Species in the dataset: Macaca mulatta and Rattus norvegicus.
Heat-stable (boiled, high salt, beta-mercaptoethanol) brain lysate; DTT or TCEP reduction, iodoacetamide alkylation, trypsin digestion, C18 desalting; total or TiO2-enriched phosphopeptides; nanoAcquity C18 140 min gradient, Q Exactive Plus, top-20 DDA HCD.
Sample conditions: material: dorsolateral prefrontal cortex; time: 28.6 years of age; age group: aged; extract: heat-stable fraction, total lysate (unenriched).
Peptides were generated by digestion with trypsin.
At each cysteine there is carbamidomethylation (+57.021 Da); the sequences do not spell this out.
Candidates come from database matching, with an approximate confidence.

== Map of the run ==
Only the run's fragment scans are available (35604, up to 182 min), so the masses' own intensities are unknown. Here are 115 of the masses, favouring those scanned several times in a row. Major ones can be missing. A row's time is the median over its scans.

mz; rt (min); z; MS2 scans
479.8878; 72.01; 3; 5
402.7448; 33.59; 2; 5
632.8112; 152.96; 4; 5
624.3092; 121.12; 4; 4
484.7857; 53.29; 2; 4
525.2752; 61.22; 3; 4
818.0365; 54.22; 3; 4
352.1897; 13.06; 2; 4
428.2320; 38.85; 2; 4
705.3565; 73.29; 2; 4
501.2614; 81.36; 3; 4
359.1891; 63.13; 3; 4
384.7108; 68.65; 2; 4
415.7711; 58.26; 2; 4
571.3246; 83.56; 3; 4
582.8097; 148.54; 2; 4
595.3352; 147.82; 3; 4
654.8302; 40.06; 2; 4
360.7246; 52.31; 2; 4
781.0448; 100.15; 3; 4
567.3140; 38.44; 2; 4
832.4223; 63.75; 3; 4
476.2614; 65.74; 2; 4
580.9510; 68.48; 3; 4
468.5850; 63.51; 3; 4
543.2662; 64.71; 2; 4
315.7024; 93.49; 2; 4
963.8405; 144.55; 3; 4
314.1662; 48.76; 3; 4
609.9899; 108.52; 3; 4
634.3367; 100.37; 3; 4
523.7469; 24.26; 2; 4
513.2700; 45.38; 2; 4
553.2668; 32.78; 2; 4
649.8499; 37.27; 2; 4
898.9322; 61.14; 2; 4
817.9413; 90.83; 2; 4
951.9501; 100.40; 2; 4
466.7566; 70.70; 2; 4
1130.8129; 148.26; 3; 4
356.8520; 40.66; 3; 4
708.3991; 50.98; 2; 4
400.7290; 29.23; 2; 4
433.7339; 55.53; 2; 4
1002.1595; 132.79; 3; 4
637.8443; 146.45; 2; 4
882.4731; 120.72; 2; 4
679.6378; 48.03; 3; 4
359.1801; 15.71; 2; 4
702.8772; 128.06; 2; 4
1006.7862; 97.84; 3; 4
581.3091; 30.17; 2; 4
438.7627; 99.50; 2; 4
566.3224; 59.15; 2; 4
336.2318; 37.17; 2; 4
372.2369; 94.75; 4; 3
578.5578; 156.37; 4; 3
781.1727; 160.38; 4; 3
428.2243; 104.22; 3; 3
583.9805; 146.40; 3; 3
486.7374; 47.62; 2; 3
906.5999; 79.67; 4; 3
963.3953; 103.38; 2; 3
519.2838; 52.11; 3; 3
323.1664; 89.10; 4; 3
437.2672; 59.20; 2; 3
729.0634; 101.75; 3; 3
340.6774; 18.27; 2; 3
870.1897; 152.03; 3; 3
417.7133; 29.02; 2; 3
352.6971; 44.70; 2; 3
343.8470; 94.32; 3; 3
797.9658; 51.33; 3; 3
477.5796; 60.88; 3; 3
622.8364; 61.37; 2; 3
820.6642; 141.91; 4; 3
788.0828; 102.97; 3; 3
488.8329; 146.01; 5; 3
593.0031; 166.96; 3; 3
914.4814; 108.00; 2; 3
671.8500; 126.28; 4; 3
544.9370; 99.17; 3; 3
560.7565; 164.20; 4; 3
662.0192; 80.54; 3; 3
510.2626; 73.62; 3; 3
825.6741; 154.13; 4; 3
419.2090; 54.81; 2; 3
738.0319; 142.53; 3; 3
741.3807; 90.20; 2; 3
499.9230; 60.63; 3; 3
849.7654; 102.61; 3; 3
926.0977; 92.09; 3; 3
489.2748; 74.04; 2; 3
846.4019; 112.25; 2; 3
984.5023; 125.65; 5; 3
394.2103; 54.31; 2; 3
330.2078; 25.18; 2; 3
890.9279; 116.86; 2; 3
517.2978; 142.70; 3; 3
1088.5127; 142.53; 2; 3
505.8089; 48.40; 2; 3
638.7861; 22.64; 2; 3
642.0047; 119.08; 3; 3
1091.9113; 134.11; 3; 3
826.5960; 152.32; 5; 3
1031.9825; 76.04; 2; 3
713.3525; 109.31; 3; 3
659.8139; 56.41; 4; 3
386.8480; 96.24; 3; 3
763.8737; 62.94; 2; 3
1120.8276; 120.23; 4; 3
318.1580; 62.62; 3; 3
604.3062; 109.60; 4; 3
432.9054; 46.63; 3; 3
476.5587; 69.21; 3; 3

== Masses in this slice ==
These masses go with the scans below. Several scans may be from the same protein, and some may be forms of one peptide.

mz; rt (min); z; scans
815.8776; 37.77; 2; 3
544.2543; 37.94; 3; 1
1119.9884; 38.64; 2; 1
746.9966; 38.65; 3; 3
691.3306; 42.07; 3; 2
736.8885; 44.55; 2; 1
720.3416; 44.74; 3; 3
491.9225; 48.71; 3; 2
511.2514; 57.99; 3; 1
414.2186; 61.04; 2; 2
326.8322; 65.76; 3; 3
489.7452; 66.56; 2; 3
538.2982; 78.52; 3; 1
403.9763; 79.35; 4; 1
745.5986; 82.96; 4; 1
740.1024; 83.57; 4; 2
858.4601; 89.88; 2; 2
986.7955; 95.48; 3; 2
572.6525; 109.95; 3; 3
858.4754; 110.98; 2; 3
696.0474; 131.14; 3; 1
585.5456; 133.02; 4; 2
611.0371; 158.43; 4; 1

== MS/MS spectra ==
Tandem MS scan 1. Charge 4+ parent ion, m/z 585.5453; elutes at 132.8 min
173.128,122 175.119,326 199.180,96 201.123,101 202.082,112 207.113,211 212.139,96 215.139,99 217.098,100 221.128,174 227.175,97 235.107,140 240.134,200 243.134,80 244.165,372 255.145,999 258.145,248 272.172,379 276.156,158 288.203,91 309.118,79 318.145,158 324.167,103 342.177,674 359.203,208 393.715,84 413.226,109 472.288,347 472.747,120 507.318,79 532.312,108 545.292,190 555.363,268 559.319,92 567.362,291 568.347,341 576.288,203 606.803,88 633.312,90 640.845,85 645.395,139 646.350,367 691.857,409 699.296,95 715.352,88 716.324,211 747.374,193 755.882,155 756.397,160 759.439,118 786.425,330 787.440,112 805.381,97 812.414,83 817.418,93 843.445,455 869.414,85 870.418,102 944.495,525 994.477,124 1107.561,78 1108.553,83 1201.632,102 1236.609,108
What each peak is:
| m/z | ion |
|---|---|
| 202.082 | b2 |
| 258.145 | y2-18 |
| 276.156 | y2 |
| 606.803 | y10(2+) |
| 691.857 | y12(2+) |
| 699.296 | b6-17 |
| 716.324 | b6 |
| 747.374 | y13-17(2+) |
| 755.882 | y13(2+) |
| 812.414 | y14(2+) |
Interpretation: SNEKEQLQGLNDRFAGYIEK (prob. 90%)
Protein: Neurofilament medium polypeptide (NEFM, F6XT64)

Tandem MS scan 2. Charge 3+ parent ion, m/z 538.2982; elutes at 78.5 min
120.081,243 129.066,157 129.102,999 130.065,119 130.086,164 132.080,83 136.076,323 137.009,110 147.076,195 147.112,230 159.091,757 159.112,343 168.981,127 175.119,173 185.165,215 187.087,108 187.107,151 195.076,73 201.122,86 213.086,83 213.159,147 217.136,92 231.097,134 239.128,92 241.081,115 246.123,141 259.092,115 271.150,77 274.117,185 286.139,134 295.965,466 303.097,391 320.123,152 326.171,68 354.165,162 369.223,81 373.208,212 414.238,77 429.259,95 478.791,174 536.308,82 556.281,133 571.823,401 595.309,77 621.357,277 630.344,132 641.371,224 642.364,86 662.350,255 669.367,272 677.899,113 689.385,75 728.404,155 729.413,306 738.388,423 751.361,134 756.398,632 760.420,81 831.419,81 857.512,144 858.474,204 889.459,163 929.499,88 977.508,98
What each peak is:
| m/z | ion |
|---|---|
| 129.102 | y1-18 |
| 130.086 | y1-17 |
| 147.112 | y1 |
| 187.107 | y3(2+) |
| 231.097 | a2 |
| 241.081 | b2-18 |
| 259.092 | b2 |
| 286.139 | VAD internal |
| 354.165 | b3-18 |
| 373.208 | y3 |
| 429.259 | y7(2+) |
| 478.791 | y8(2+) |
| 536.308 | y9(2+) |
| 571.823 | y10(2+) |
| 621.357 | y11(2+) |
| 630.344 | y5 |
| 669.367 | b12(2+) |
| 677.899 | y12(2+) |
| 729.413 | y6 |
| 857.512 | y7 |
Interpretation: EELVADVKVEKPEK (prob. 99%)
Protein: Neurofilament medium polypeptide (NEFM, F6XT64)

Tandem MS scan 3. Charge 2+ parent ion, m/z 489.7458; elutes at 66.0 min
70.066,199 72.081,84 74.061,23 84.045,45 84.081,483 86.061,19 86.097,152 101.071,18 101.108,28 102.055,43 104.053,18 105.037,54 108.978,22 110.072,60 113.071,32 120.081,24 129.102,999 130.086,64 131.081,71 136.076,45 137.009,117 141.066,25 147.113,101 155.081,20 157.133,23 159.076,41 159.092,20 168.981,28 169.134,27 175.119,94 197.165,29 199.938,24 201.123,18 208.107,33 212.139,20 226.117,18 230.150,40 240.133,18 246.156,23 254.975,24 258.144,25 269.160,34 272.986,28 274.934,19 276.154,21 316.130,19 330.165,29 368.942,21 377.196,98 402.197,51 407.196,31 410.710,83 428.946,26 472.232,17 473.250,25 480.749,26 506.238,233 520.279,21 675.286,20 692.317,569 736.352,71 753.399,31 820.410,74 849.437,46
What each peak is:
| m/z | ion |
|---|---|
| 74.061 | Imm-T |
| 84.045 | Imm-E-18 |
| 84.081 | Imm-K-17 |
| 101.108 | Imm-K |
| 102.055 | Imm-E |
| 104.053 | Imm-M |
| 131.081 | a2 |
| 141.066 | b2-18 |
| 159.076 | b2 |
| 159.092 | Imm-W |
| 175.119 | y1 |
| 246.156 | y2 |
| 269.160 | b3-18 |
| 377.196 | y3 |
| 402.197 | y6-17(2+) |
| 410.710 | y6(2+) |
| 473.250 | b4 |
| 506.238 | y4 |
| 675.286 | y5-17 |
| 692.317 | y5 |
| 820.410 | y6 |
Interpretation: GTKWEMAR (prob. 99%)
Protein: Neurofilament medium polypeptide (NEFM, F6XT64)

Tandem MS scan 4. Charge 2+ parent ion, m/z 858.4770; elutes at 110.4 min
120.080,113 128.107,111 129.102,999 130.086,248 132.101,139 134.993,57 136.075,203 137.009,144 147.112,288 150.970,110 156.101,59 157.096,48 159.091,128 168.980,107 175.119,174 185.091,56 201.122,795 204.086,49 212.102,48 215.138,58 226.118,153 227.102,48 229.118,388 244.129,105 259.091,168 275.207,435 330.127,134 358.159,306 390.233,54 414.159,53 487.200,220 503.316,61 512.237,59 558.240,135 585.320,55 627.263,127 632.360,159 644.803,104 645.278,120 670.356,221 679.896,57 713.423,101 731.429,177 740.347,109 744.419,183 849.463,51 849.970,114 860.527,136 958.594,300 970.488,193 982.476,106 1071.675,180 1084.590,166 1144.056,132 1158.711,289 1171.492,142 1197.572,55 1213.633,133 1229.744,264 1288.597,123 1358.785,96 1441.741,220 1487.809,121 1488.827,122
What each peak is:
| m/z | ion |
|---|---|
| 129.102 | y1-18 |
| 130.086 | y1-17 |
| 147.112 | y1 |
| 201.122 | a2 |
| 229.118 | b2 |
| 244.129 | DK internal |
| 259.091 | EE internal |
| 275.207 | y2 |
| 330.127 | EEA internal |
| 358.159 | b3 |
| 390.233 | y3 |
| 487.200 | b4 |
| 503.316 | y4 |
| 558.240 | b5 |
| 627.263 | b6-18 |
| 632.360 | y5 |
| 645.278 | b6 |
| 679.896 | y12(2+) |
| 713.423 | y6-18 |
| 731.429 | y6 |
| 740.347 | b7-18 |
| 744.419 | y13(2+) |
| 849.463 | p-18(2+) |
| 849.970 | p-17(2+) |
| 958.594 | y8 |
| 1071.675 | y9 |
| 1084.590 | b10 |
| 1158.711 | y10 |
| 1213.633 | b11 |
| 1229.744 | y11 |
| 1358.785 | y12 |
| 1441.741 | b13 |
| 1487.809 | y13 |
Interpretation: DIEEASLVKVELDKK (prob. 99%)
Protein: Neurofilament medium polypeptide (NEFM, F6XT64)

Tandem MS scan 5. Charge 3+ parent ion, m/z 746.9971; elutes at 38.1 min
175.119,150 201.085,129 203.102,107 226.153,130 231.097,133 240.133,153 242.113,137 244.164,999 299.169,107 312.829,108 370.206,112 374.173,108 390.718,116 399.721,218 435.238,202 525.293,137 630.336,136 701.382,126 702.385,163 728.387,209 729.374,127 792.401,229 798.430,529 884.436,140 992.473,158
What each peak is:
| m/z | ion |
|---|---|
| 201.085 | AE internal |
| 226.153 | y2-18 |
| 240.133 | APA internal |
| 242.113 | b3-18 |
| 244.164 | y2 |
| 390.718 | y7-18(2+) |
| 399.721 | y7(2+) |
| 435.238 | y8(2+) |
| 630.336 | y5 |
| 701.382 | y6 |
| 792.401 | y15(2+) |
| 798.430 | y7 |
Interpretation: ASTDNS(+79.97)PSSKAEDAPAKEEPK (prob. 70%); alternatively AS(+79.97)TDNSPSSKAEDAPAKEEPK (prob. 10%); alternatively AST(+79.97)DNSPSSKAEDAPAKEEPK (prob. 5%)
Protein: Neuromodulin (EGK_11312, G7MKD0)

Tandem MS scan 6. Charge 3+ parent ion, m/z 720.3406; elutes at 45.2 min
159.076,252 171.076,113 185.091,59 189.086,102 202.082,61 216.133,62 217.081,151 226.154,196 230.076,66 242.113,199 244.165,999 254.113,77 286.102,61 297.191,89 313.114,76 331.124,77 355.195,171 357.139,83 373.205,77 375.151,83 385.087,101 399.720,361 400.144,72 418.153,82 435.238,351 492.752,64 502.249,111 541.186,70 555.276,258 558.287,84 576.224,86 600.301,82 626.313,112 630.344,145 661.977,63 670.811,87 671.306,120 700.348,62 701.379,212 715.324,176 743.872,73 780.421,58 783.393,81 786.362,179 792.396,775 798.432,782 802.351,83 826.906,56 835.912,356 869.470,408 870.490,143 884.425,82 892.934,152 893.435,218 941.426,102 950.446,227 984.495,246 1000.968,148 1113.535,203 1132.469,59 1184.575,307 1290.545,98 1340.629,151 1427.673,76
What each peak is:
| m/z | ion |
|---|---|
| 159.076 | b2 |
| 171.076 | ST-18 internal |
| 185.091 | SP internal |
| 189.086 | ST internal |
| 202.082 | NS internal |
| 216.133 | SK internal |
| 217.081 | TD internal |
| 226.154 | y2-18 |
| 230.076 | DN internal |
| 242.113 | b3-18 |
| 244.165 | y2 |
| 297.191 | PAK internal |
| 313.114 | TDN-18 internal |
| 331.124 | TDN internal |
| 355.195 | y3-18 |
| 357.139 | b4-18 |
| 373.205 | y3 |
| 375.151 | b4 |
| 399.720 | y7(2+) |
| 418.153 | STDN internal |
| 435.238 | y8(2+) |
| 492.752 | y9(2+) |
| 502.249 | y4 |
| 555.276 | PAKEE internal |
| 576.224 | b6 |
| 600.301 | PSSKAE internal |
| 630.344 | y5 |
| 700.348 | y13(2+) |
| 701.379 | y6 |
| 743.872 | y14(2+) |
| 780.421 | y7-18 |
| 783.393 | y15-18(2+) |
| 792.396 | y15(2+) |
| 798.432 | y7 |
| 826.906 | y16-18(2+) |
| 835.912 | y16(2+) |
| 869.470 | y8 |
| 884.425 | y17-17(2+) |
| 892.934 | y17(2+) |
| 893.435 | y17(2+) 13C |
| 950.446 | y18(2+) |
| 984.495 | y9 |
| 1000.968 | y19(2+) |
| 1113.535 | y10 |
| 1184.575 | y11 |
| 1290.545 | b13 |
Interpretation: ASTDNSPSSKAEDAPAKEEPK (prob. 99%)
Protein: Neuromodulin (EGK_11312, G7MKD0)

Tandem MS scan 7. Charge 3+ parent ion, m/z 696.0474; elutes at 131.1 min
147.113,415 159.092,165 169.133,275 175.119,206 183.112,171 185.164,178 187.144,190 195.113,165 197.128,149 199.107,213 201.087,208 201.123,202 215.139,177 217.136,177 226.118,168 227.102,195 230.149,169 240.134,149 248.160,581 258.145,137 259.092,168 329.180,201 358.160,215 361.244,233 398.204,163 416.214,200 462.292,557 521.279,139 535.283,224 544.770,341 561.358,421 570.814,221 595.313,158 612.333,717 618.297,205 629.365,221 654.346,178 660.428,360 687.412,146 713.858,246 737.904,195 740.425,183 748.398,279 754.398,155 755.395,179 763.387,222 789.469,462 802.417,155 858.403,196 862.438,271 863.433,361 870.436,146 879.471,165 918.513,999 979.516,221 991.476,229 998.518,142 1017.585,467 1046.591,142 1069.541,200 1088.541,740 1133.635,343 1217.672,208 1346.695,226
What each peak is:
| m/z | ion |
|---|---|
| 147.113 | y1 |
| 169.133 | PV-28 internal |
| 183.112 | b2-17 |
| 187.144 | TI-28 internal |
| 197.128 | PV internal |
| 201.087 | AE internal |
| 201.123 | VT internal |
| 215.139 | TI internal |
| 230.149 | y2-18 |
| 240.134 | KE-18 internal |
| 248.160 | y2 |
| 258.145 | KE internal |
| 259.092 | EE internal |
| 329.180 | b3 |
| 358.160 | VEE internal |
| 361.244 | y3 |
| 398.204 | b4-18 |
| 416.214 | b4 |
| 462.292 | y4 |
| 535.283 | b10(2+) |
| 561.358 | y5 |
| 595.313 | b6-17 |
| 612.333 | b6 |
| 654.346 | PVKEEA internal |
| 660.428 | y6 |
| 713.858 | b13(2+) |
| 737.904 | y13(2+) |
| 740.425 | b7 |
| 763.387 | b14(2+) |
| 789.469 | y7 |
| 863.433 | b16(2+) |
| 879.471 | y16(2+) |
| 918.513 | y8 |
| 979.516 | y18(2+) |
| 998.518 | b9 |
| 1017.585 | y9 |
| 1069.541 | b10 |
| 1217.672 | y11 |
| 1346.695 | y12 |
Interpretation: KAESPVKEEAVEEVVTITK (prob. 99%)
Protein: Neurofilament medium polypeptide (NEFM, F6XT64)

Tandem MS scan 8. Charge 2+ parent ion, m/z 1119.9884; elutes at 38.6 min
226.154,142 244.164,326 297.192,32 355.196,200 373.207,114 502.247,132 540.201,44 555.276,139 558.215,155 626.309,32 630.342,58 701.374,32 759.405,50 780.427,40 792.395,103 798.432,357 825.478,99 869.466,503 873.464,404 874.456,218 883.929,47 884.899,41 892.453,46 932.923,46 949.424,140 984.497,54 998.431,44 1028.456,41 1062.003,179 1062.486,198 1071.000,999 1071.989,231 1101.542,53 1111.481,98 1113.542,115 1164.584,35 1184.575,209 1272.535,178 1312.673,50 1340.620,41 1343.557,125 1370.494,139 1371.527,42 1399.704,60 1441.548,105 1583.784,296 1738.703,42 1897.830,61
Relative to scan 6, the neutral mass is about 79.96 Da heavier. Shared peaks include that scan's y5, y6, y7, y8, y9, y10, y11 and y15(2+). Moved by the same mass, divided by the ion's charge: that scan's b13 to 1370.494, y17(2+) to 932.923.
What each peak is:
| m/z | ion |
|---|---|
| 226.154 | y2-18 |
| 244.164 | y2 |
| 297.192 | PAK internal |
| 355.196 | y3-18 |
| 373.207 | y3 |
| 502.247 | y4 |
| 555.276 | PAKEE internal |
| 558.215 | b6-98 |
| 630.342 | y5 |
| 701.374 | y6 |
| 780.427 | y7-18 |
| 792.395 | y15(2+) |
| 798.432 | y7 |
| 869.466 | y8 |
| 883.929 | y17-98(2+) |
| 884.899 | b18-98(2+) |
| 932.923 | y17(2+) |
| 949.424 | b19-98(2+) |
| 984.497 | y9 |
| 1028.456 | b11-98 |
| 1071.000 | p-98(2+) |
| 1111.481 | p-17(2+) |
| 1113.542 | y10 |
| 1184.575 | y11 |
| 1272.535 | b13-98 |
| 1312.673 | y12 |
| 1343.557 | b14-98 |
| 1370.494 | b13 |
| 1399.704 | y13 |
| 1441.548 | b14 |
| 1583.784 | y15 |
| 1897.830 | b19-98 |
Interpretation: ASTDNS(+79.97)PSSKAEDAPAKEEPK (prob. 98%)
Protein: Neuromodulin (EGK_11312, G7MKD0)

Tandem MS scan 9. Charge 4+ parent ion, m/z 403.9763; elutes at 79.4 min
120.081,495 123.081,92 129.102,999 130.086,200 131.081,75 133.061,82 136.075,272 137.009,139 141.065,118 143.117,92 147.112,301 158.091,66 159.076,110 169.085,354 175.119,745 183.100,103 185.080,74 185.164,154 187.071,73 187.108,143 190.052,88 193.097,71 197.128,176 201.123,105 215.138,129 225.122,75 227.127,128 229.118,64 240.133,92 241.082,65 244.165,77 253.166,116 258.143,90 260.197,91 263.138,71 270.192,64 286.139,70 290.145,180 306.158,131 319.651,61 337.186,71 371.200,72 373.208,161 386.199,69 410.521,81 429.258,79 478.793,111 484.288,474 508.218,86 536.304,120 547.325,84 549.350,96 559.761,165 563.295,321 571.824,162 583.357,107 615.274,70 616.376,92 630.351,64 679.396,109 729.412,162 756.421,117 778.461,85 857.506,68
Same neutral mass as scan 2, at another charge. Shared peaks include scan 2's y3(2+), y5, y6, y7, y7(2+), y8(2+), y9(2+) and y10(2+).
What each peak is:
| m/z | ion |
|---|---|
| 129.102 | y1-18 |
| 130.086 | y1-17 |
| 147.112 | y1 |
| 187.108 | y3(2+) |
| 241.082 | b2-18 |
| 258.143 | y2-18 |
| 373.208 | y3 |
| 429.258 | y7(2+) |
| 478.793 | y8(2+) |
| 536.304 | y9(2+) |
| 571.824 | y10(2+) |
| 630.351 | y5 |
| 729.412 | y6 |
| 857.506 | y7 |
Interpretation: EELVADVKVEKPEK (prob. 99%)
Protein: Neurofilament medium polypeptide (NEFM, F6XT64)

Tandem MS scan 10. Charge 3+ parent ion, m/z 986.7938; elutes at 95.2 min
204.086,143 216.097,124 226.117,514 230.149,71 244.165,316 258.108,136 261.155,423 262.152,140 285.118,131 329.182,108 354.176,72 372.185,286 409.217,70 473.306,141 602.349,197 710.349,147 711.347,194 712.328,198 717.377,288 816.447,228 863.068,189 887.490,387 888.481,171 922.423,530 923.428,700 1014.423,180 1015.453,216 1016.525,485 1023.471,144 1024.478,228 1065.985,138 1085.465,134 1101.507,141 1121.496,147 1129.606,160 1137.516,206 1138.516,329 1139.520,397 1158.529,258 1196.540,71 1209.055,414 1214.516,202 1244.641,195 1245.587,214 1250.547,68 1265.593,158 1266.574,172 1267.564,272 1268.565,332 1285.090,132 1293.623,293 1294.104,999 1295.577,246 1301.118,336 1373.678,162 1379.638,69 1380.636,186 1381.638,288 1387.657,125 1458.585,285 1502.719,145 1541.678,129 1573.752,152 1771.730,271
What each peak is:
| m/z | ion |
|---|---|
| 226.117 | b3-18 |
| 244.165 | y2 |
| 354.176 | b4-18 |
| 372.185 | b4 |
| 473.306 | y4 |
| 602.349 | y5 |
| 717.377 | y6 |
| 816.447 | y7 |
| 887.490 | y8 |
| 1016.525 | y9 |
| 1129.606 | y10 |
| 1137.516 | y21-18(2+) |
| 1244.641 | y11 |
| 1245.587 | y23(2+) |
| 1285.090 | y24-18(2+) |
| 1294.104 | y24(2+) |
| 1373.678 | y12 |
| 1502.719 | y13 |
| 1573.752 | y14 |
Interpretation: ATAQPPTETGESSQAEEN(+0.98)IEAVDETKPK (prob. 98%)
Protein: Neuromodulin (EGK_11312, G7MKD0)

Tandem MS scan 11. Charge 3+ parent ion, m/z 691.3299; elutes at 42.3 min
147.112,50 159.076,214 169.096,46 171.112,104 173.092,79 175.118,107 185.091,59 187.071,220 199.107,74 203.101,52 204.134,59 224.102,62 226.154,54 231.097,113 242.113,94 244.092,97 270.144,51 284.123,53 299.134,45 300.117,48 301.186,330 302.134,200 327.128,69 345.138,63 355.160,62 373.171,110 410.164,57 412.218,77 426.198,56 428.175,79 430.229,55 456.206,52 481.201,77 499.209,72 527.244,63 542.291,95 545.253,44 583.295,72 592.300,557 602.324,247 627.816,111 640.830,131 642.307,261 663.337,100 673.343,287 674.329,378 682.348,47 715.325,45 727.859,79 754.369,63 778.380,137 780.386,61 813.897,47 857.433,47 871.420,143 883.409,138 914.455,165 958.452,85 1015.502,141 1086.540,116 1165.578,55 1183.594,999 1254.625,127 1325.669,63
What each peak is:
| m/z | ion |
|---|---|
| 147.112 | y1 |
| 159.076 | a2 |
| 169.096 | AP internal |
| 173.092 | TA internal |
| 185.091 | TT-18 internal |
| 187.071 | b2 |
| 203.101 | TT internal |
| 204.134 | y2 |
| 226.154 | KP internal |
| 231.097 | TE internal |
| 244.092 | b3 |
| 270.144 | PAT internal |
| 284.123 | EPG internal |
| 301.186 | y3 |
| 302.134 | ATE internal |
| 327.128 | b4-18 |
| 345.138 | b4 |
| 373.171 | ATEA internal |
| 412.218 | y4-18 |
| 428.175 | b5-18 |
| 430.229 | y4 |
| 499.209 | b6-18 |
| 527.244 | y5-18 |
| 542.291 | PATGSK internal |
| 545.253 | y5 |
| 583.295 | y12-18(2+) |
| 592.300 | y12(2+) |
| 627.816 | y13(2+) |
| 642.307 | y6 |
| 663.337 | y14(2+) |
| 727.859 | y15(2+) |
| 778.380 | y16(2+) |
| 813.897 | y17(2+) |
| 857.433 | y8 |
| 914.455 | y9 |
| 1015.502 | y10 |
| 1086.540 | y11 |
| 1165.578 | y12-18 |
| 1183.594 | y12 |
| 1254.625 | y13 |
| 1325.669 | y14 |
Interpretation: GEGTTATEAAPATGSKPDEPGK (prob. 99%)
Protein: Neuromodulin (EGK_11312, G7MKD0)

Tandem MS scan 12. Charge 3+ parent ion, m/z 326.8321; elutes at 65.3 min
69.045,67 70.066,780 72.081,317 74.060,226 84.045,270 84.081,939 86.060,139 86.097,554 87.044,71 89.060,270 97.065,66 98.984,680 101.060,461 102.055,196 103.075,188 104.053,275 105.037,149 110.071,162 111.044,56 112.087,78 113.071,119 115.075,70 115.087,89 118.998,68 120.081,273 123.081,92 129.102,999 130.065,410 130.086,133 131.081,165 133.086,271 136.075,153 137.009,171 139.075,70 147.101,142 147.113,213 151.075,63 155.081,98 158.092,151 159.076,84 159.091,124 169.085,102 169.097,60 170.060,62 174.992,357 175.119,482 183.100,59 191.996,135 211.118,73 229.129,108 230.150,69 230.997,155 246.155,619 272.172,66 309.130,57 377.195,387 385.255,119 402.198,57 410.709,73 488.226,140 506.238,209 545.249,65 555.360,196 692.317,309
The same neutral mass as scan 3, in a different charge state. Shared peaks include scan 3's b2, y1, y2, y3, y4, y5 and y6(2+).
What each peak is:
| m/z | ion |
|---|---|
| 74.060 | Imm-T |
| 84.045 | Imm-E-18 |
| 84.081 | Imm-K-17 |
| 102.055 | Imm-E |
| 104.053 | Imm-M |
| 112.087 | Imm-R-17 |
| 131.081 | a2 |
| 158.092 | y1-17 |
| 159.076 | b2 |
| 159.091 | Imm-W |
| 175.119 | y1 |
| 229.129 | y2-17 |
| 246.155 | y2 |
| 377.195 | y3 |
| 402.198 | y6-17(2+) |
| 410.709 | y6(2+) |
| 488.226 | y4-18 |
| 506.238 | y4 |
| 692.317 | y5 |
Interpretation: GTKWEMAR (prob. 99%)
Protein: Neurofilament medium polypeptide (NEFM, F6XT64)

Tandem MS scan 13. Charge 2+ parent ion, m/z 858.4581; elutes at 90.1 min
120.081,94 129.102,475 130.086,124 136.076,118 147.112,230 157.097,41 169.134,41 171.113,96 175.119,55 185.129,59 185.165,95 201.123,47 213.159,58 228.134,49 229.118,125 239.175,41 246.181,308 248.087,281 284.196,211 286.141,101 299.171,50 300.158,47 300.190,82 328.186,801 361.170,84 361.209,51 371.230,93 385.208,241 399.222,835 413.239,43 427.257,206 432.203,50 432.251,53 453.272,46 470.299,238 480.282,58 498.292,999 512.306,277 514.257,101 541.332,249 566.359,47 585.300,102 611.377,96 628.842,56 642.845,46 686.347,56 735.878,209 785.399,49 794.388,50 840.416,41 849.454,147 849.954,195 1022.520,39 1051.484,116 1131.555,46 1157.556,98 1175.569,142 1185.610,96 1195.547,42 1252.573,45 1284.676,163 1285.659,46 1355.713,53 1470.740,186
What each peak is:
| m/z | ion |
|---|---|
| 129.102 | y1-18 |
| 130.086 | y1-17 |
| 147.112 | y1 |
| 246.181 | y2 |
| 284.196 | LVA internal |
| 286.141 | VAD internal |
| 361.209 | y3 |
| 385.208 | VADV internal |
| 399.222 | LVAD internal |
| 413.239 | ELVA internal |
| 432.251 | y4 |
| 514.257 | b4 |
| 585.300 | b5 |
| 642.845 | b11(2+) |
| 686.347 | b6 |
| 735.878 | b13(2+) |
| 785.399 | b14(2+) |
| 849.454 | p-18(2+) |
| 849.954 | p-17(2+) |
| 1185.610 | b10 |
| 1284.676 | b11 |
| 1355.713 | b12 |
| 1470.740 | b13 |
Interpretation: REEVATKEELVADVK (prob. 99%)
Protein: Neurofilament medium polypeptide (NEFM, F6XT64)

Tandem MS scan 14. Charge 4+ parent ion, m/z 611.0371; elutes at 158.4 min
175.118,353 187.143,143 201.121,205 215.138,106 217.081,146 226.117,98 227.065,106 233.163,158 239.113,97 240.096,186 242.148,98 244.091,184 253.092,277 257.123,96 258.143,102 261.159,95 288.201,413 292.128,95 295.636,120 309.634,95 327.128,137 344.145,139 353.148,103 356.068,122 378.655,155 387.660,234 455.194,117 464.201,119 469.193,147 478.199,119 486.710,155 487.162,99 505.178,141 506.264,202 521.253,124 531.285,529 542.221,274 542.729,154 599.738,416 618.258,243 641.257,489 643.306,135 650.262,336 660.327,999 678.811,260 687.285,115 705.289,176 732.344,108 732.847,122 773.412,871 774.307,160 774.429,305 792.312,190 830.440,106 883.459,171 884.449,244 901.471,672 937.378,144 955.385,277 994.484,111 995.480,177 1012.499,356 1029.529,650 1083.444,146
What each peak is:
| m/z | ion |
|---|---|
| 175.118 | y1 |
| 187.143 | TI-28 internal |
| 201.121 | LS internal |
| 215.138 | TI internal |
| 217.081 | DT internal |
| 242.148 | IQ internal |
| 244.091 | QD internal |
| 253.092 | b2 |
| 257.123 | QQ internal |
| 288.201 | y2 |
| 292.128 | YQ internal |
| 309.634 | b5(2+) |
| 344.145 | b6-18(2+) |
| 353.148 | b6(2+) |
| 387.660 | b7-18(2+) |
| 469.193 | b8-18(2+) |
| 478.199 | b8(2+) |
| 487.162 | b4-18 |
| 505.178 | b4 |
| 506.264 | y8-18(2+) |
| 531.285 | y4 |
| 542.221 | b9(2+) |
| 599.738 | b10(2+) |
| 618.258 | b5 |
| 641.257 | b11-18(2+) |
| 643.306 | y5-17 |
| 650.262 | b11(2+) |
| 660.327 | y5 |
| 687.285 | b6-18 |
| 705.289 | b6 |
| 773.412 | y6 |
| 774.307 | b7-18 |
| 883.459 | y7-18 |
| 884.449 | y7-17 |
| 901.471 | y7 |
| 937.378 | b8-18 |
| 955.385 | b8 |
| 1012.499 | y8-17 |
| 1029.529 | y8 |
| 1083.444 | b9 |
Interpretation: HN(+0.98)HDLSSYQDTIQQLENELR (prob. 95%)
Protein: Neurofilament medium polypeptide (NEFM, F6XT64)

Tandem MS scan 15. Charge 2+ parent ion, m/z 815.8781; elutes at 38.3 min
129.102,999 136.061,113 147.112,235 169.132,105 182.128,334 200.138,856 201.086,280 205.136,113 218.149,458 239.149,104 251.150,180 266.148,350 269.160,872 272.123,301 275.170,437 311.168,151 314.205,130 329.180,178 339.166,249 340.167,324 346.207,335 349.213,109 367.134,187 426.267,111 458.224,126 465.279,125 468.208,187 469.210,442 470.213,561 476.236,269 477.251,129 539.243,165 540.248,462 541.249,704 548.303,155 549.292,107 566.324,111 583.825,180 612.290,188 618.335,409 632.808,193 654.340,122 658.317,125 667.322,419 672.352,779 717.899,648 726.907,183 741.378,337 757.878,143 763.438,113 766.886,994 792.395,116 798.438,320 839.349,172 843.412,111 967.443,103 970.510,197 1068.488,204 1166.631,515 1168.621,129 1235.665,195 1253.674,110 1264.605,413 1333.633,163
What each peak is:
| m/z | ion |
|---|---|
| 129.102 | y1-18 |
| 147.112 | y1 |
| 182.128 | b2-18 |
| 200.138 | b2 |
| 201.086 | EA internal |
| 218.149 | y2 |
| 269.160 | b3-98 |
| 329.180 | y3-18 |
| 367.134 | b3 |
| 426.267 | PVTK internal |
| 458.224 | y4-18 |
| 465.279 | b5-98 |
| 476.236 | y4 |
| 566.324 | b6-98 |
| 583.825 | y11-98(2+) |
| 632.808 | y11(2+) |
| 654.340 | y6-18 |
| 658.317 | b12-98(2+) |
| 667.322 | y12-98(2+) |
| 672.352 | y6 |
| 741.378 | y7-98 |
| 766.886 | p-98(2+) |
| 792.395 | b7 |
| 839.349 | y7 |
| 967.443 | y8 |
| 970.510 | y9-98 |
| 1068.488 | y9 |
| 1166.631 | y11-98 |
| 1264.605 | y11 |
| 1333.633 | y12-98 |
Interpretation: AKS(+79.97)PVTKS(+79.97)PVEEAK (prob. 99%)
Protein: Neurofilament medium polypeptide (NEFM, F6XT64)

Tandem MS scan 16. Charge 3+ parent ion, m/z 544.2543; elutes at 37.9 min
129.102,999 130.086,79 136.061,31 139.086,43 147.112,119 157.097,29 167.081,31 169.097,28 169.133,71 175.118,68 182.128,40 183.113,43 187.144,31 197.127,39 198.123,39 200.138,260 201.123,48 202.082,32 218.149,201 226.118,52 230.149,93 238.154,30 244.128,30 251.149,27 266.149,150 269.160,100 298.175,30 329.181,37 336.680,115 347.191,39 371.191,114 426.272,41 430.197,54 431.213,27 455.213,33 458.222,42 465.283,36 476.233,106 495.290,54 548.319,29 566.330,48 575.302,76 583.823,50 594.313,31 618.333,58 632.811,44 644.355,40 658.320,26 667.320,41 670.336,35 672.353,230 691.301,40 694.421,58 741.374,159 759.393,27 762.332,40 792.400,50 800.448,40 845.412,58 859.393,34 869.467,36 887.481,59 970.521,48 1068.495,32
The same neutral mass as scan 15, at another charge and at about the same time. Shared peaks include that scan's b2, b7, y1, y2, y4, y6, y9 and y11(2+).
What each peak is:
| m/z | ion |
|---|---|
| 129.102 | y1-18 |
| 130.086 | y1-17 |
| 147.112 | y1 |
| 169.133 | PV-28 internal |
| 182.128 | b2-18 |
| 183.113 | b2-17 |
| 197.127 | PV internal |
| 200.138 | b2 |
| 201.123 | y2-17 |
| 218.149 | y2 |
| 230.149 | TK internal |
| 269.160 | b3-98 |
| 298.175 | PVT internal |
| 329.181 | y3-18 |
| 336.680 | y6(2+) |
| 347.191 | y3 |
| 371.191 | y7-98(2+) |
| 426.272 | PVTK internal |
| 431.213 | b8-98(2+) |
| 455.213 | PVEE internal |
| 458.222 | y4-18 |
| 465.283 | b5-98 |
| 476.233 | y4 |
| 566.330 | b6-98 |
| 575.302 | y5 |
| 583.823 | y11-98(2+) |
| 632.811 | y11(2+) |
| 658.320 | b12-98(2+) |
| 667.320 | y12-98(2+) |
| 672.353 | y6 |
| 694.421 | b7-98 |
| 741.374 | y7-98 |
| 792.400 | b7 |
| 869.467 | y8-98 |
| 970.521 | y9-98 |
| 1068.495 | y9 |
Interpretation: AKS(+79.97)PVTKS(+79.97)PVEEAK (prob. 99%)
Protein: Neurofilament medium polypeptide (NEFM, F6XT64)

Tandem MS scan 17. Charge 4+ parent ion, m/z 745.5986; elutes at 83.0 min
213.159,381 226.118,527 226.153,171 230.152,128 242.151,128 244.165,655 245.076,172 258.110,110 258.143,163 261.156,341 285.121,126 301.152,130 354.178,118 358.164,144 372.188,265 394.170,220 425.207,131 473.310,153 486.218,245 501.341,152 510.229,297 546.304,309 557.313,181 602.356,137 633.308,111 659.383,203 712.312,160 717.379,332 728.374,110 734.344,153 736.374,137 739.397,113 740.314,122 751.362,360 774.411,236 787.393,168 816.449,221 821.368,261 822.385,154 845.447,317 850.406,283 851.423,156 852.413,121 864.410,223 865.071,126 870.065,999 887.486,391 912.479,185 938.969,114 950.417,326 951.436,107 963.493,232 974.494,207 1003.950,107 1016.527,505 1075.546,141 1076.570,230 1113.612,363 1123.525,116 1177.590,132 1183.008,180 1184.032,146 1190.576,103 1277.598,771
What each peak is:
| m/z | ion |
|---|---|
| 226.118 | b3-18 |
| 226.153 | y2-18 |
| 244.165 | y2 |
| 301.152 | TAQ internal |
| 354.178 | b4-18 |
| 372.188 | b4 |
| 425.207 | PPTE internal |
| 473.310 | y4 |
| 486.218 | EENI internal |
| 602.356 | y5 |
| 717.379 | y6 |
| 751.362 | y13(2+) |
| 816.449 | y7 |
| 870.065 | y24(3+) |
| 887.486 | y8 |
| 1016.527 | y9 |
Interpretation: ATAQPPTETGESSQAEENIEAVDETKPK and a sodium ion in place of a proton (+21.982 Da), position not fixed by the fragments (prob. 40%)
Protein: Neuromodulin (EGK_11312, G7MKD0), if the peptide is right

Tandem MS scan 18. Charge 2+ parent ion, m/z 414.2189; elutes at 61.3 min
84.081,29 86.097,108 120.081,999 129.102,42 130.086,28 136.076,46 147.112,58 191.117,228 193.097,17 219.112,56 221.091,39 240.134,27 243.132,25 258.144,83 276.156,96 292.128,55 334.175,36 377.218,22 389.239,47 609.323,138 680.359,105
What each peak is:
| m/z | ion |
|---|---|
| 84.081 | Imm-K-17 |
| 86.097 | Imm-L/I |
| 120.081 | Imm-F |
| 129.102 | y1-18 |
| 130.086 | y1-17 |
| 136.076 | Imm-Y |
| 147.112 | y1 |
| 191.117 | a2 |
| 193.097 | GY-28 internal |
| 219.112 | b2 |
| 221.091 | GY internal |
| 243.132 | IE internal |
| 258.144 | y2-18 |
| 276.156 | y2 |
| 292.128 | AGY internal |
| 334.175 | GYI internal |
| 389.239 | y3 |
| 609.323 | y5 |
| 680.359 | y6 |
Interpretation: FAGYIEK (prob. 99%)
Protein: Neurofilament medium polypeptide (NEFM, F6XT64)

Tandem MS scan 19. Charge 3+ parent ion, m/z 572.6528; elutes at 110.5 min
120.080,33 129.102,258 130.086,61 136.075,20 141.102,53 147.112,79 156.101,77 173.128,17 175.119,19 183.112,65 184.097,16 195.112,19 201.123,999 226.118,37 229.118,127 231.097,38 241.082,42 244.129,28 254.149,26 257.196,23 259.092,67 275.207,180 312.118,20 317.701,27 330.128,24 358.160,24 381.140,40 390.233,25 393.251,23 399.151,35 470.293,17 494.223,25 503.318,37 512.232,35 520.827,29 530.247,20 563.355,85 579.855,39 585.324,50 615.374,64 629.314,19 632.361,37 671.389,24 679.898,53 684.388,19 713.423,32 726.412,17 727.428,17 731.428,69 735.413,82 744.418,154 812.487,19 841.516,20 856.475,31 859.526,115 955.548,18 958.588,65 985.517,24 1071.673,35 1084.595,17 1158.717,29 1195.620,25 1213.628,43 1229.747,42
Same neutral mass as scan 4, in a different charge state and at about the same time. The peaks in common include scan 4's y5, y6, y8, y9, y10, y11, y12(2+) and y13(2+).
What each peak is:
| m/z | ion |
|---|---|
| 129.102 | y1-18 |
| 130.086 | y1-17 |
| 147.112 | y1 |
| 201.123 | a2 |
| 229.118 | b2 |
| 231.097 | EE-28 internal |
| 241.082 | EE-18 internal |
| 244.129 | DK internal |
| 257.196 | y2-18 |
| 259.092 | EE internal |
| 275.207 | y2 |
| 312.118 | EEA-18 internal |
| 330.128 | EEA internal |
| 358.160 | b3 |
| 390.233 | y3 |
| 470.293 | KVEL internal |
| 503.318 | y4 |
| 579.855 | y10(2+) |
| 615.374 | y11(2+) |
| 632.361 | y5 |
| 671.389 | y12-17(2+) |
| 679.898 | y12(2+) |
| 713.423 | y6-18 |
| 731.428 | y6 |
| 735.413 | y13-18(2+) |
| 744.418 | y13(2+) |
| 841.516 | y7-18 |
| 859.526 | y7 |
| 958.588 | y8 |
| 985.517 | b9 |
| 1071.673 | y9 |
| 1084.595 | b10 |
| 1158.717 | y10 |
| 1195.620 | b11-18 |
| 1213.628 | b11 |
| 1229.747 | y11 |
Interpretation: DIEEASLVKVELDKK (prob. 99%)
Protein: Neurofilament medium polypeptide (NEFM, F6XT64)

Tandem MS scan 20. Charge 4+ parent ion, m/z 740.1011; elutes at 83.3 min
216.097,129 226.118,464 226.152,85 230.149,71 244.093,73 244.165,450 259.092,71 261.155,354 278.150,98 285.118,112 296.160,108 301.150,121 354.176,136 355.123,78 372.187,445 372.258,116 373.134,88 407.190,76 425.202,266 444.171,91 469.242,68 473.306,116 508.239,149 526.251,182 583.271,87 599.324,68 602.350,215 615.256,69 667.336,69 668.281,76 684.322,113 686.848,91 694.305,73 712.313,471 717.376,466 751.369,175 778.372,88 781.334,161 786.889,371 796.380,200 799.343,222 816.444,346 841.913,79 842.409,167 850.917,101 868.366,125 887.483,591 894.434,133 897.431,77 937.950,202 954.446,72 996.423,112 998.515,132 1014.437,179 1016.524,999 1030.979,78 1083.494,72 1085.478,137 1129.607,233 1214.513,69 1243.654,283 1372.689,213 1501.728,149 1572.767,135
Compared with scan 10, this peptide measures about 0.98 Da lighter. The peaks in common include that scan's y2, y4, y5, y6, y7, y8, y9 and y10. Shifted by that mass: scan 10's y11 to 1243.654, y12 to 1372.689, y13 to 1501.728, y14 to 1572.767.
What each peak is:
| m/z | ion |
|---|---|
| 216.097 | SQ internal |
| 226.118 | b3-18 |
| 230.149 | TK internal |
| 244.093 | EN internal |
| 244.165 | y2 |
| 259.092 | EE internal |
| 278.150 | PPT-18 internal |
| 296.160 | PPT internal |
| 301.150 | TAQ internal |
| 354.176 | b4-18 |
| 355.123 | EEN-18 internal |
| 372.187 | b4 |
| 372.258 | y3 |
| 373.134 | EEN internal |
| 425.202 | PPTE internal |
| 444.171 | AEEN internal |
| 469.242 | b5 |
| 473.306 | y4 |
| 526.251 | PPTET internal |
| 583.271 | PPTETG internal |
| 602.350 | y5 |
| 615.256 | PTETGE internal |
| 667.336 | b7 |
| 686.848 | y12(2+) |
| 717.376 | y6 |
| 751.369 | y13(2+) |
| 778.372 | b8-18 |
| 786.889 | y14(2+) |
| 796.380 | b8 |
| 816.444 | y7 |
| 841.913 | y15-18(2+) |
| 842.409 | y15-17(2+) |
| 850.917 | y15(2+) |
| 887.483 | y8 |
| 894.434 | y16(2+) |
| 897.431 | b9 |
| 937.950 | y17(2+) |
| 954.446 | b10 |
| 998.515 | y9-18 |
| 1016.524 | y9 |
| 1030.979 | y19(2+) |
| 1083.494 | b11 |
| 1129.607 | y10 |
| 1243.654 | y11 |
| 1372.689 | y12 |
| 1501.728 | y13 |
| 1572.767 | y14 |
Interpretation: ATAQPPTETGESSQAEENIEAVDETKPK (prob. 99%)
Protein: Neuromodulin (EGK_11312, G7MKD0)

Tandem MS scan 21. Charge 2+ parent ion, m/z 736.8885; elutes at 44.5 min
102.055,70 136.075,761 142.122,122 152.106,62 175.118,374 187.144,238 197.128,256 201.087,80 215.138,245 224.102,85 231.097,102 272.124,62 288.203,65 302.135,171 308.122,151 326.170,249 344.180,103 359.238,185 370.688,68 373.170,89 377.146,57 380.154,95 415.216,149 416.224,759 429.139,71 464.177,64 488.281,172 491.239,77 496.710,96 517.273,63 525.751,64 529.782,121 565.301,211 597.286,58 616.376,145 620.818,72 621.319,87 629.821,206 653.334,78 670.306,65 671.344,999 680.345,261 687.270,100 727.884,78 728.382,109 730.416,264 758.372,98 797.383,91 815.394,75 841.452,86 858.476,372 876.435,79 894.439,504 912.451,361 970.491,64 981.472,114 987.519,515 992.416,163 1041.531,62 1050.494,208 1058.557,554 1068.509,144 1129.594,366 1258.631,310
What each peak is:
| m/z | ion |
|---|---|
| 102.055 | Imm-E |
| 175.118 | y1 |
| 187.144 | a2 |
| 197.128 | b2-18 |
| 201.087 | EA internal |
| 215.138 | b2 |
| 231.097 | TE internal |
| 272.124 | EAA internal |
| 288.203 | y2 |
| 302.135 | TEA internal |
| 326.170 | b3-18 |
| 344.180 | b3 |
| 359.238 | y3 |
| 373.170 | TEAA internal |
| 415.216 | b4 |
| 488.281 | y4 |
| 529.782 | y9(2+) |
| 565.301 | y10(2+) |
| 597.286 | b6-18 |
| 616.376 | y5 |
| 620.818 | y11-18(2+) |
| 621.319 | y11-18(2+) 13C |
| 629.821 | y11(2+) |
| 671.344 | y12-18(2+) |
| 680.345 | y12(2+) |
| 727.884 | p-18(2+) |
| 728.382 | p-18(2+) 13C |
| 730.416 | y6 |
| 841.452 | y7-17 |
| 858.476 | y7 |
| 970.491 | y8-17 |
| 987.519 | y8 |
| 1041.531 | y9-17 |
| 1058.557 | y9 |
| 1129.594 | y10 |
| 1258.631 | y11 |
Interpretation: LTEAAEQNKEAIR (prob. 99%)
Protein: Neurofilament medium polypeptide (NEFM, F6XT64)

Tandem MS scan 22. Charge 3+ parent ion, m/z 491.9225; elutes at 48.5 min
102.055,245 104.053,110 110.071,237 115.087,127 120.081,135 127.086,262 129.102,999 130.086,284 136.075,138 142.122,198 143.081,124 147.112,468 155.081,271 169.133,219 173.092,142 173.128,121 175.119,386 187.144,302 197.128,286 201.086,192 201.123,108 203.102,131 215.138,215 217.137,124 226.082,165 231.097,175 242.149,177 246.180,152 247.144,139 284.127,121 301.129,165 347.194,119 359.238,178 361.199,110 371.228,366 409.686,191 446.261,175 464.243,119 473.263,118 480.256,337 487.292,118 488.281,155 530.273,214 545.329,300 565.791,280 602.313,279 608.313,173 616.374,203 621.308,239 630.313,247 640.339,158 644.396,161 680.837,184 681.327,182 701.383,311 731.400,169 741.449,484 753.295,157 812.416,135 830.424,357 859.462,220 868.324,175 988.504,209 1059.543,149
Compared with scan 21, the neutral mass is about 0.98 Da heavier. The peaks in common include that scan's b2, y1, y3, y4 and y5. Moved by the same mass, divided by the ion's charge: that scan's y6 to 731.400, y7 to 859.462, y8 to 988.504, y9 to 1059.543, y9(2+) to 530.273.
What each peak is:
| m/z | ion |
|---|---|
| 102.055 | Imm-E |
| 175.119 | y1 |
| 187.144 | a2 |
| 197.128 | b2-18 |
| 215.138 | b2 |
| 359.238 | y3 |
| 488.281 | y4 |
| 530.273 | y9(2+) |
| 565.791 | y10(2+) |
| 616.374 | y5 |
| 621.308 | y11-18(2+) |
| 630.313 | y11(2+) |
| 680.837 | y12(2+) |
| 731.400 | y6 |
| 859.462 | y7 |
| 988.504 | y8 |
| 1059.543 | y9 |
Interpretation: LTEAAEQN(+0.98)KEAIR (prob. 98%)
Protein: Neurofilament medium polypeptide (NEFM, F6XT64)

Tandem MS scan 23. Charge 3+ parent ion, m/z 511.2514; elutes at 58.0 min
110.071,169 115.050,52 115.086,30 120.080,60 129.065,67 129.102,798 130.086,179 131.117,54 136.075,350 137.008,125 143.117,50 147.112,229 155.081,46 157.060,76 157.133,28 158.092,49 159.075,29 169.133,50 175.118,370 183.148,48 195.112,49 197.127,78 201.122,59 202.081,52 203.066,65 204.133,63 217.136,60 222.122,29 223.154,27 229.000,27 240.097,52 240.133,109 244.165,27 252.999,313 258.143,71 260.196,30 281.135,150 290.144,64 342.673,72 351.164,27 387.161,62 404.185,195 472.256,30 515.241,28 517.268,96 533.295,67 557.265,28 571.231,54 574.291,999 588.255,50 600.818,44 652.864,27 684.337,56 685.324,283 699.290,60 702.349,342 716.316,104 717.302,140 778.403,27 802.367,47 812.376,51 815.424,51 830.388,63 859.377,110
What each peak is:
| m/z | ion |
|---|---|
| 158.092 | y1-17 |
| 175.118 | y1 |
| 203.066 | b2 |
| 240.133 | EK-18 internal |
| 258.143 | EK internal |
| 290.144 | y2 |
| 342.673 | y6-18(2+) |
| 387.161 | y3-17 |
| 404.185 | y3 |
| 472.256 | y8(2+) |
| 515.241 | EKEQ internal |
| 517.268 | y4 |
| 557.265 | y5-17 |
| 571.231 | b5-18 |
| 574.291 | y5 |
| 600.818 | y10(2+) |
| 684.337 | y6-18 |
| 685.324 | y6-17 |
| 699.290 | b6-18 |
| 702.349 | y6 |
| 717.302 | b6 |
| 812.376 | b7-18 |
| 815.424 | y7 |
| 830.388 | b7 |
Interpretation: SN(+0.98)EKEQLQGLNDR (prob. 95%)
Protein: Neurofilament medium polypeptide (NEFM, F6XT64)

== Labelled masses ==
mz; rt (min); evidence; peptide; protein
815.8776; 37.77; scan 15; AKS(+79.97)PVTKS(+79.97)PVEEAK; NEFM
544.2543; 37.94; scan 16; AKS(+79.97)PVTKS(+79.97)PVEEAK; NEFM
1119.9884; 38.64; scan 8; ASTDNS(+79.97)PSSKAEDAPAKEEPK; Neuromodulin (G7MKD0)
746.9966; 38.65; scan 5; ASTDNS(+79.97)PSSKAEDAPAKEEPK (site uncertain); Neuromodulin (G7MKD0)
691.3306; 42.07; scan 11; GEGTTATEAAPATGSKPDEPGK; Neuromodulin (G7MKD0)
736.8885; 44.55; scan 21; LTEAAEQNKEAIR; NEFM
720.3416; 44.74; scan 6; ASTDNSPSSKAEDAPAKEEPK; Neuromodulin (G7MKD0)
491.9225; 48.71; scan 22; LTEAAEQN(+0.98)KEAIR; NEFM
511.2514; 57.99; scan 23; SN(+0.98)EKEQLQGLNDR; NEFM
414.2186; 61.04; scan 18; FAGYIEK; NEFM
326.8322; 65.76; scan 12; GTKWEMAR; NEFM
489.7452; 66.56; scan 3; GTKWEMAR; NEFM
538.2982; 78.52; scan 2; EELVADVKVEKPEK; NEFM
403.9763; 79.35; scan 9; EELVADVKVEKPEK; NEFM
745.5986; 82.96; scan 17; ATAQPPTETGESSQAEENIEAVDETKPK and a sodium ion in place of a proton (+21.982 Da), position not fixed by the fragments (only a guess); Neuromodulin (G7MKD0), if the peptide is right
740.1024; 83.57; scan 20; ATAQPPTETGESSQAEENIEAVDETKPK; Neuromodulin (G7MKD0)
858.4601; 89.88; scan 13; REEVATKEELVADVK; NEFM
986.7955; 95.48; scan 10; ATAQPPTETGESSQAEEN(+0.98)IEAVDETKPK; Neuromodulin (G7MKD0)
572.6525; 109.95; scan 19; DIEEASLVKVELDKK; NEFM
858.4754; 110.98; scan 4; DIEEASLVKVELDKK; NEFM
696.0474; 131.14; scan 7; KAESPVKEEAVEEVVTITK; NEFM
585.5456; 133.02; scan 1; SNEKEQLQGLNDRFAGYIEK; NEFM
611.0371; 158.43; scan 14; HN(+0.98)HDLSSYQDTIQQLENELR; NEFM

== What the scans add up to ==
- Scans 1, 2, 3, 4, 7, 9, 12, 13, 14, 15, 16, 18, 19, 21, 22 and 23: 11 peptides of Neurofilament medium polypeptide (NEFM, F6XT64). These scans cover residues 99-118, 209-223, 299-311, 352-379, 595-615, 681-694 and 736-754 of its 919 residues.
- Scans 5, 6, 8, 10, 11 and 20: 3 peptides of Neuromodulin (EGK_11312, G7MKD0). These scans cover residues 119-140, 183-203 and 228-255 of its 275 residues. Scan 17 may belong here too.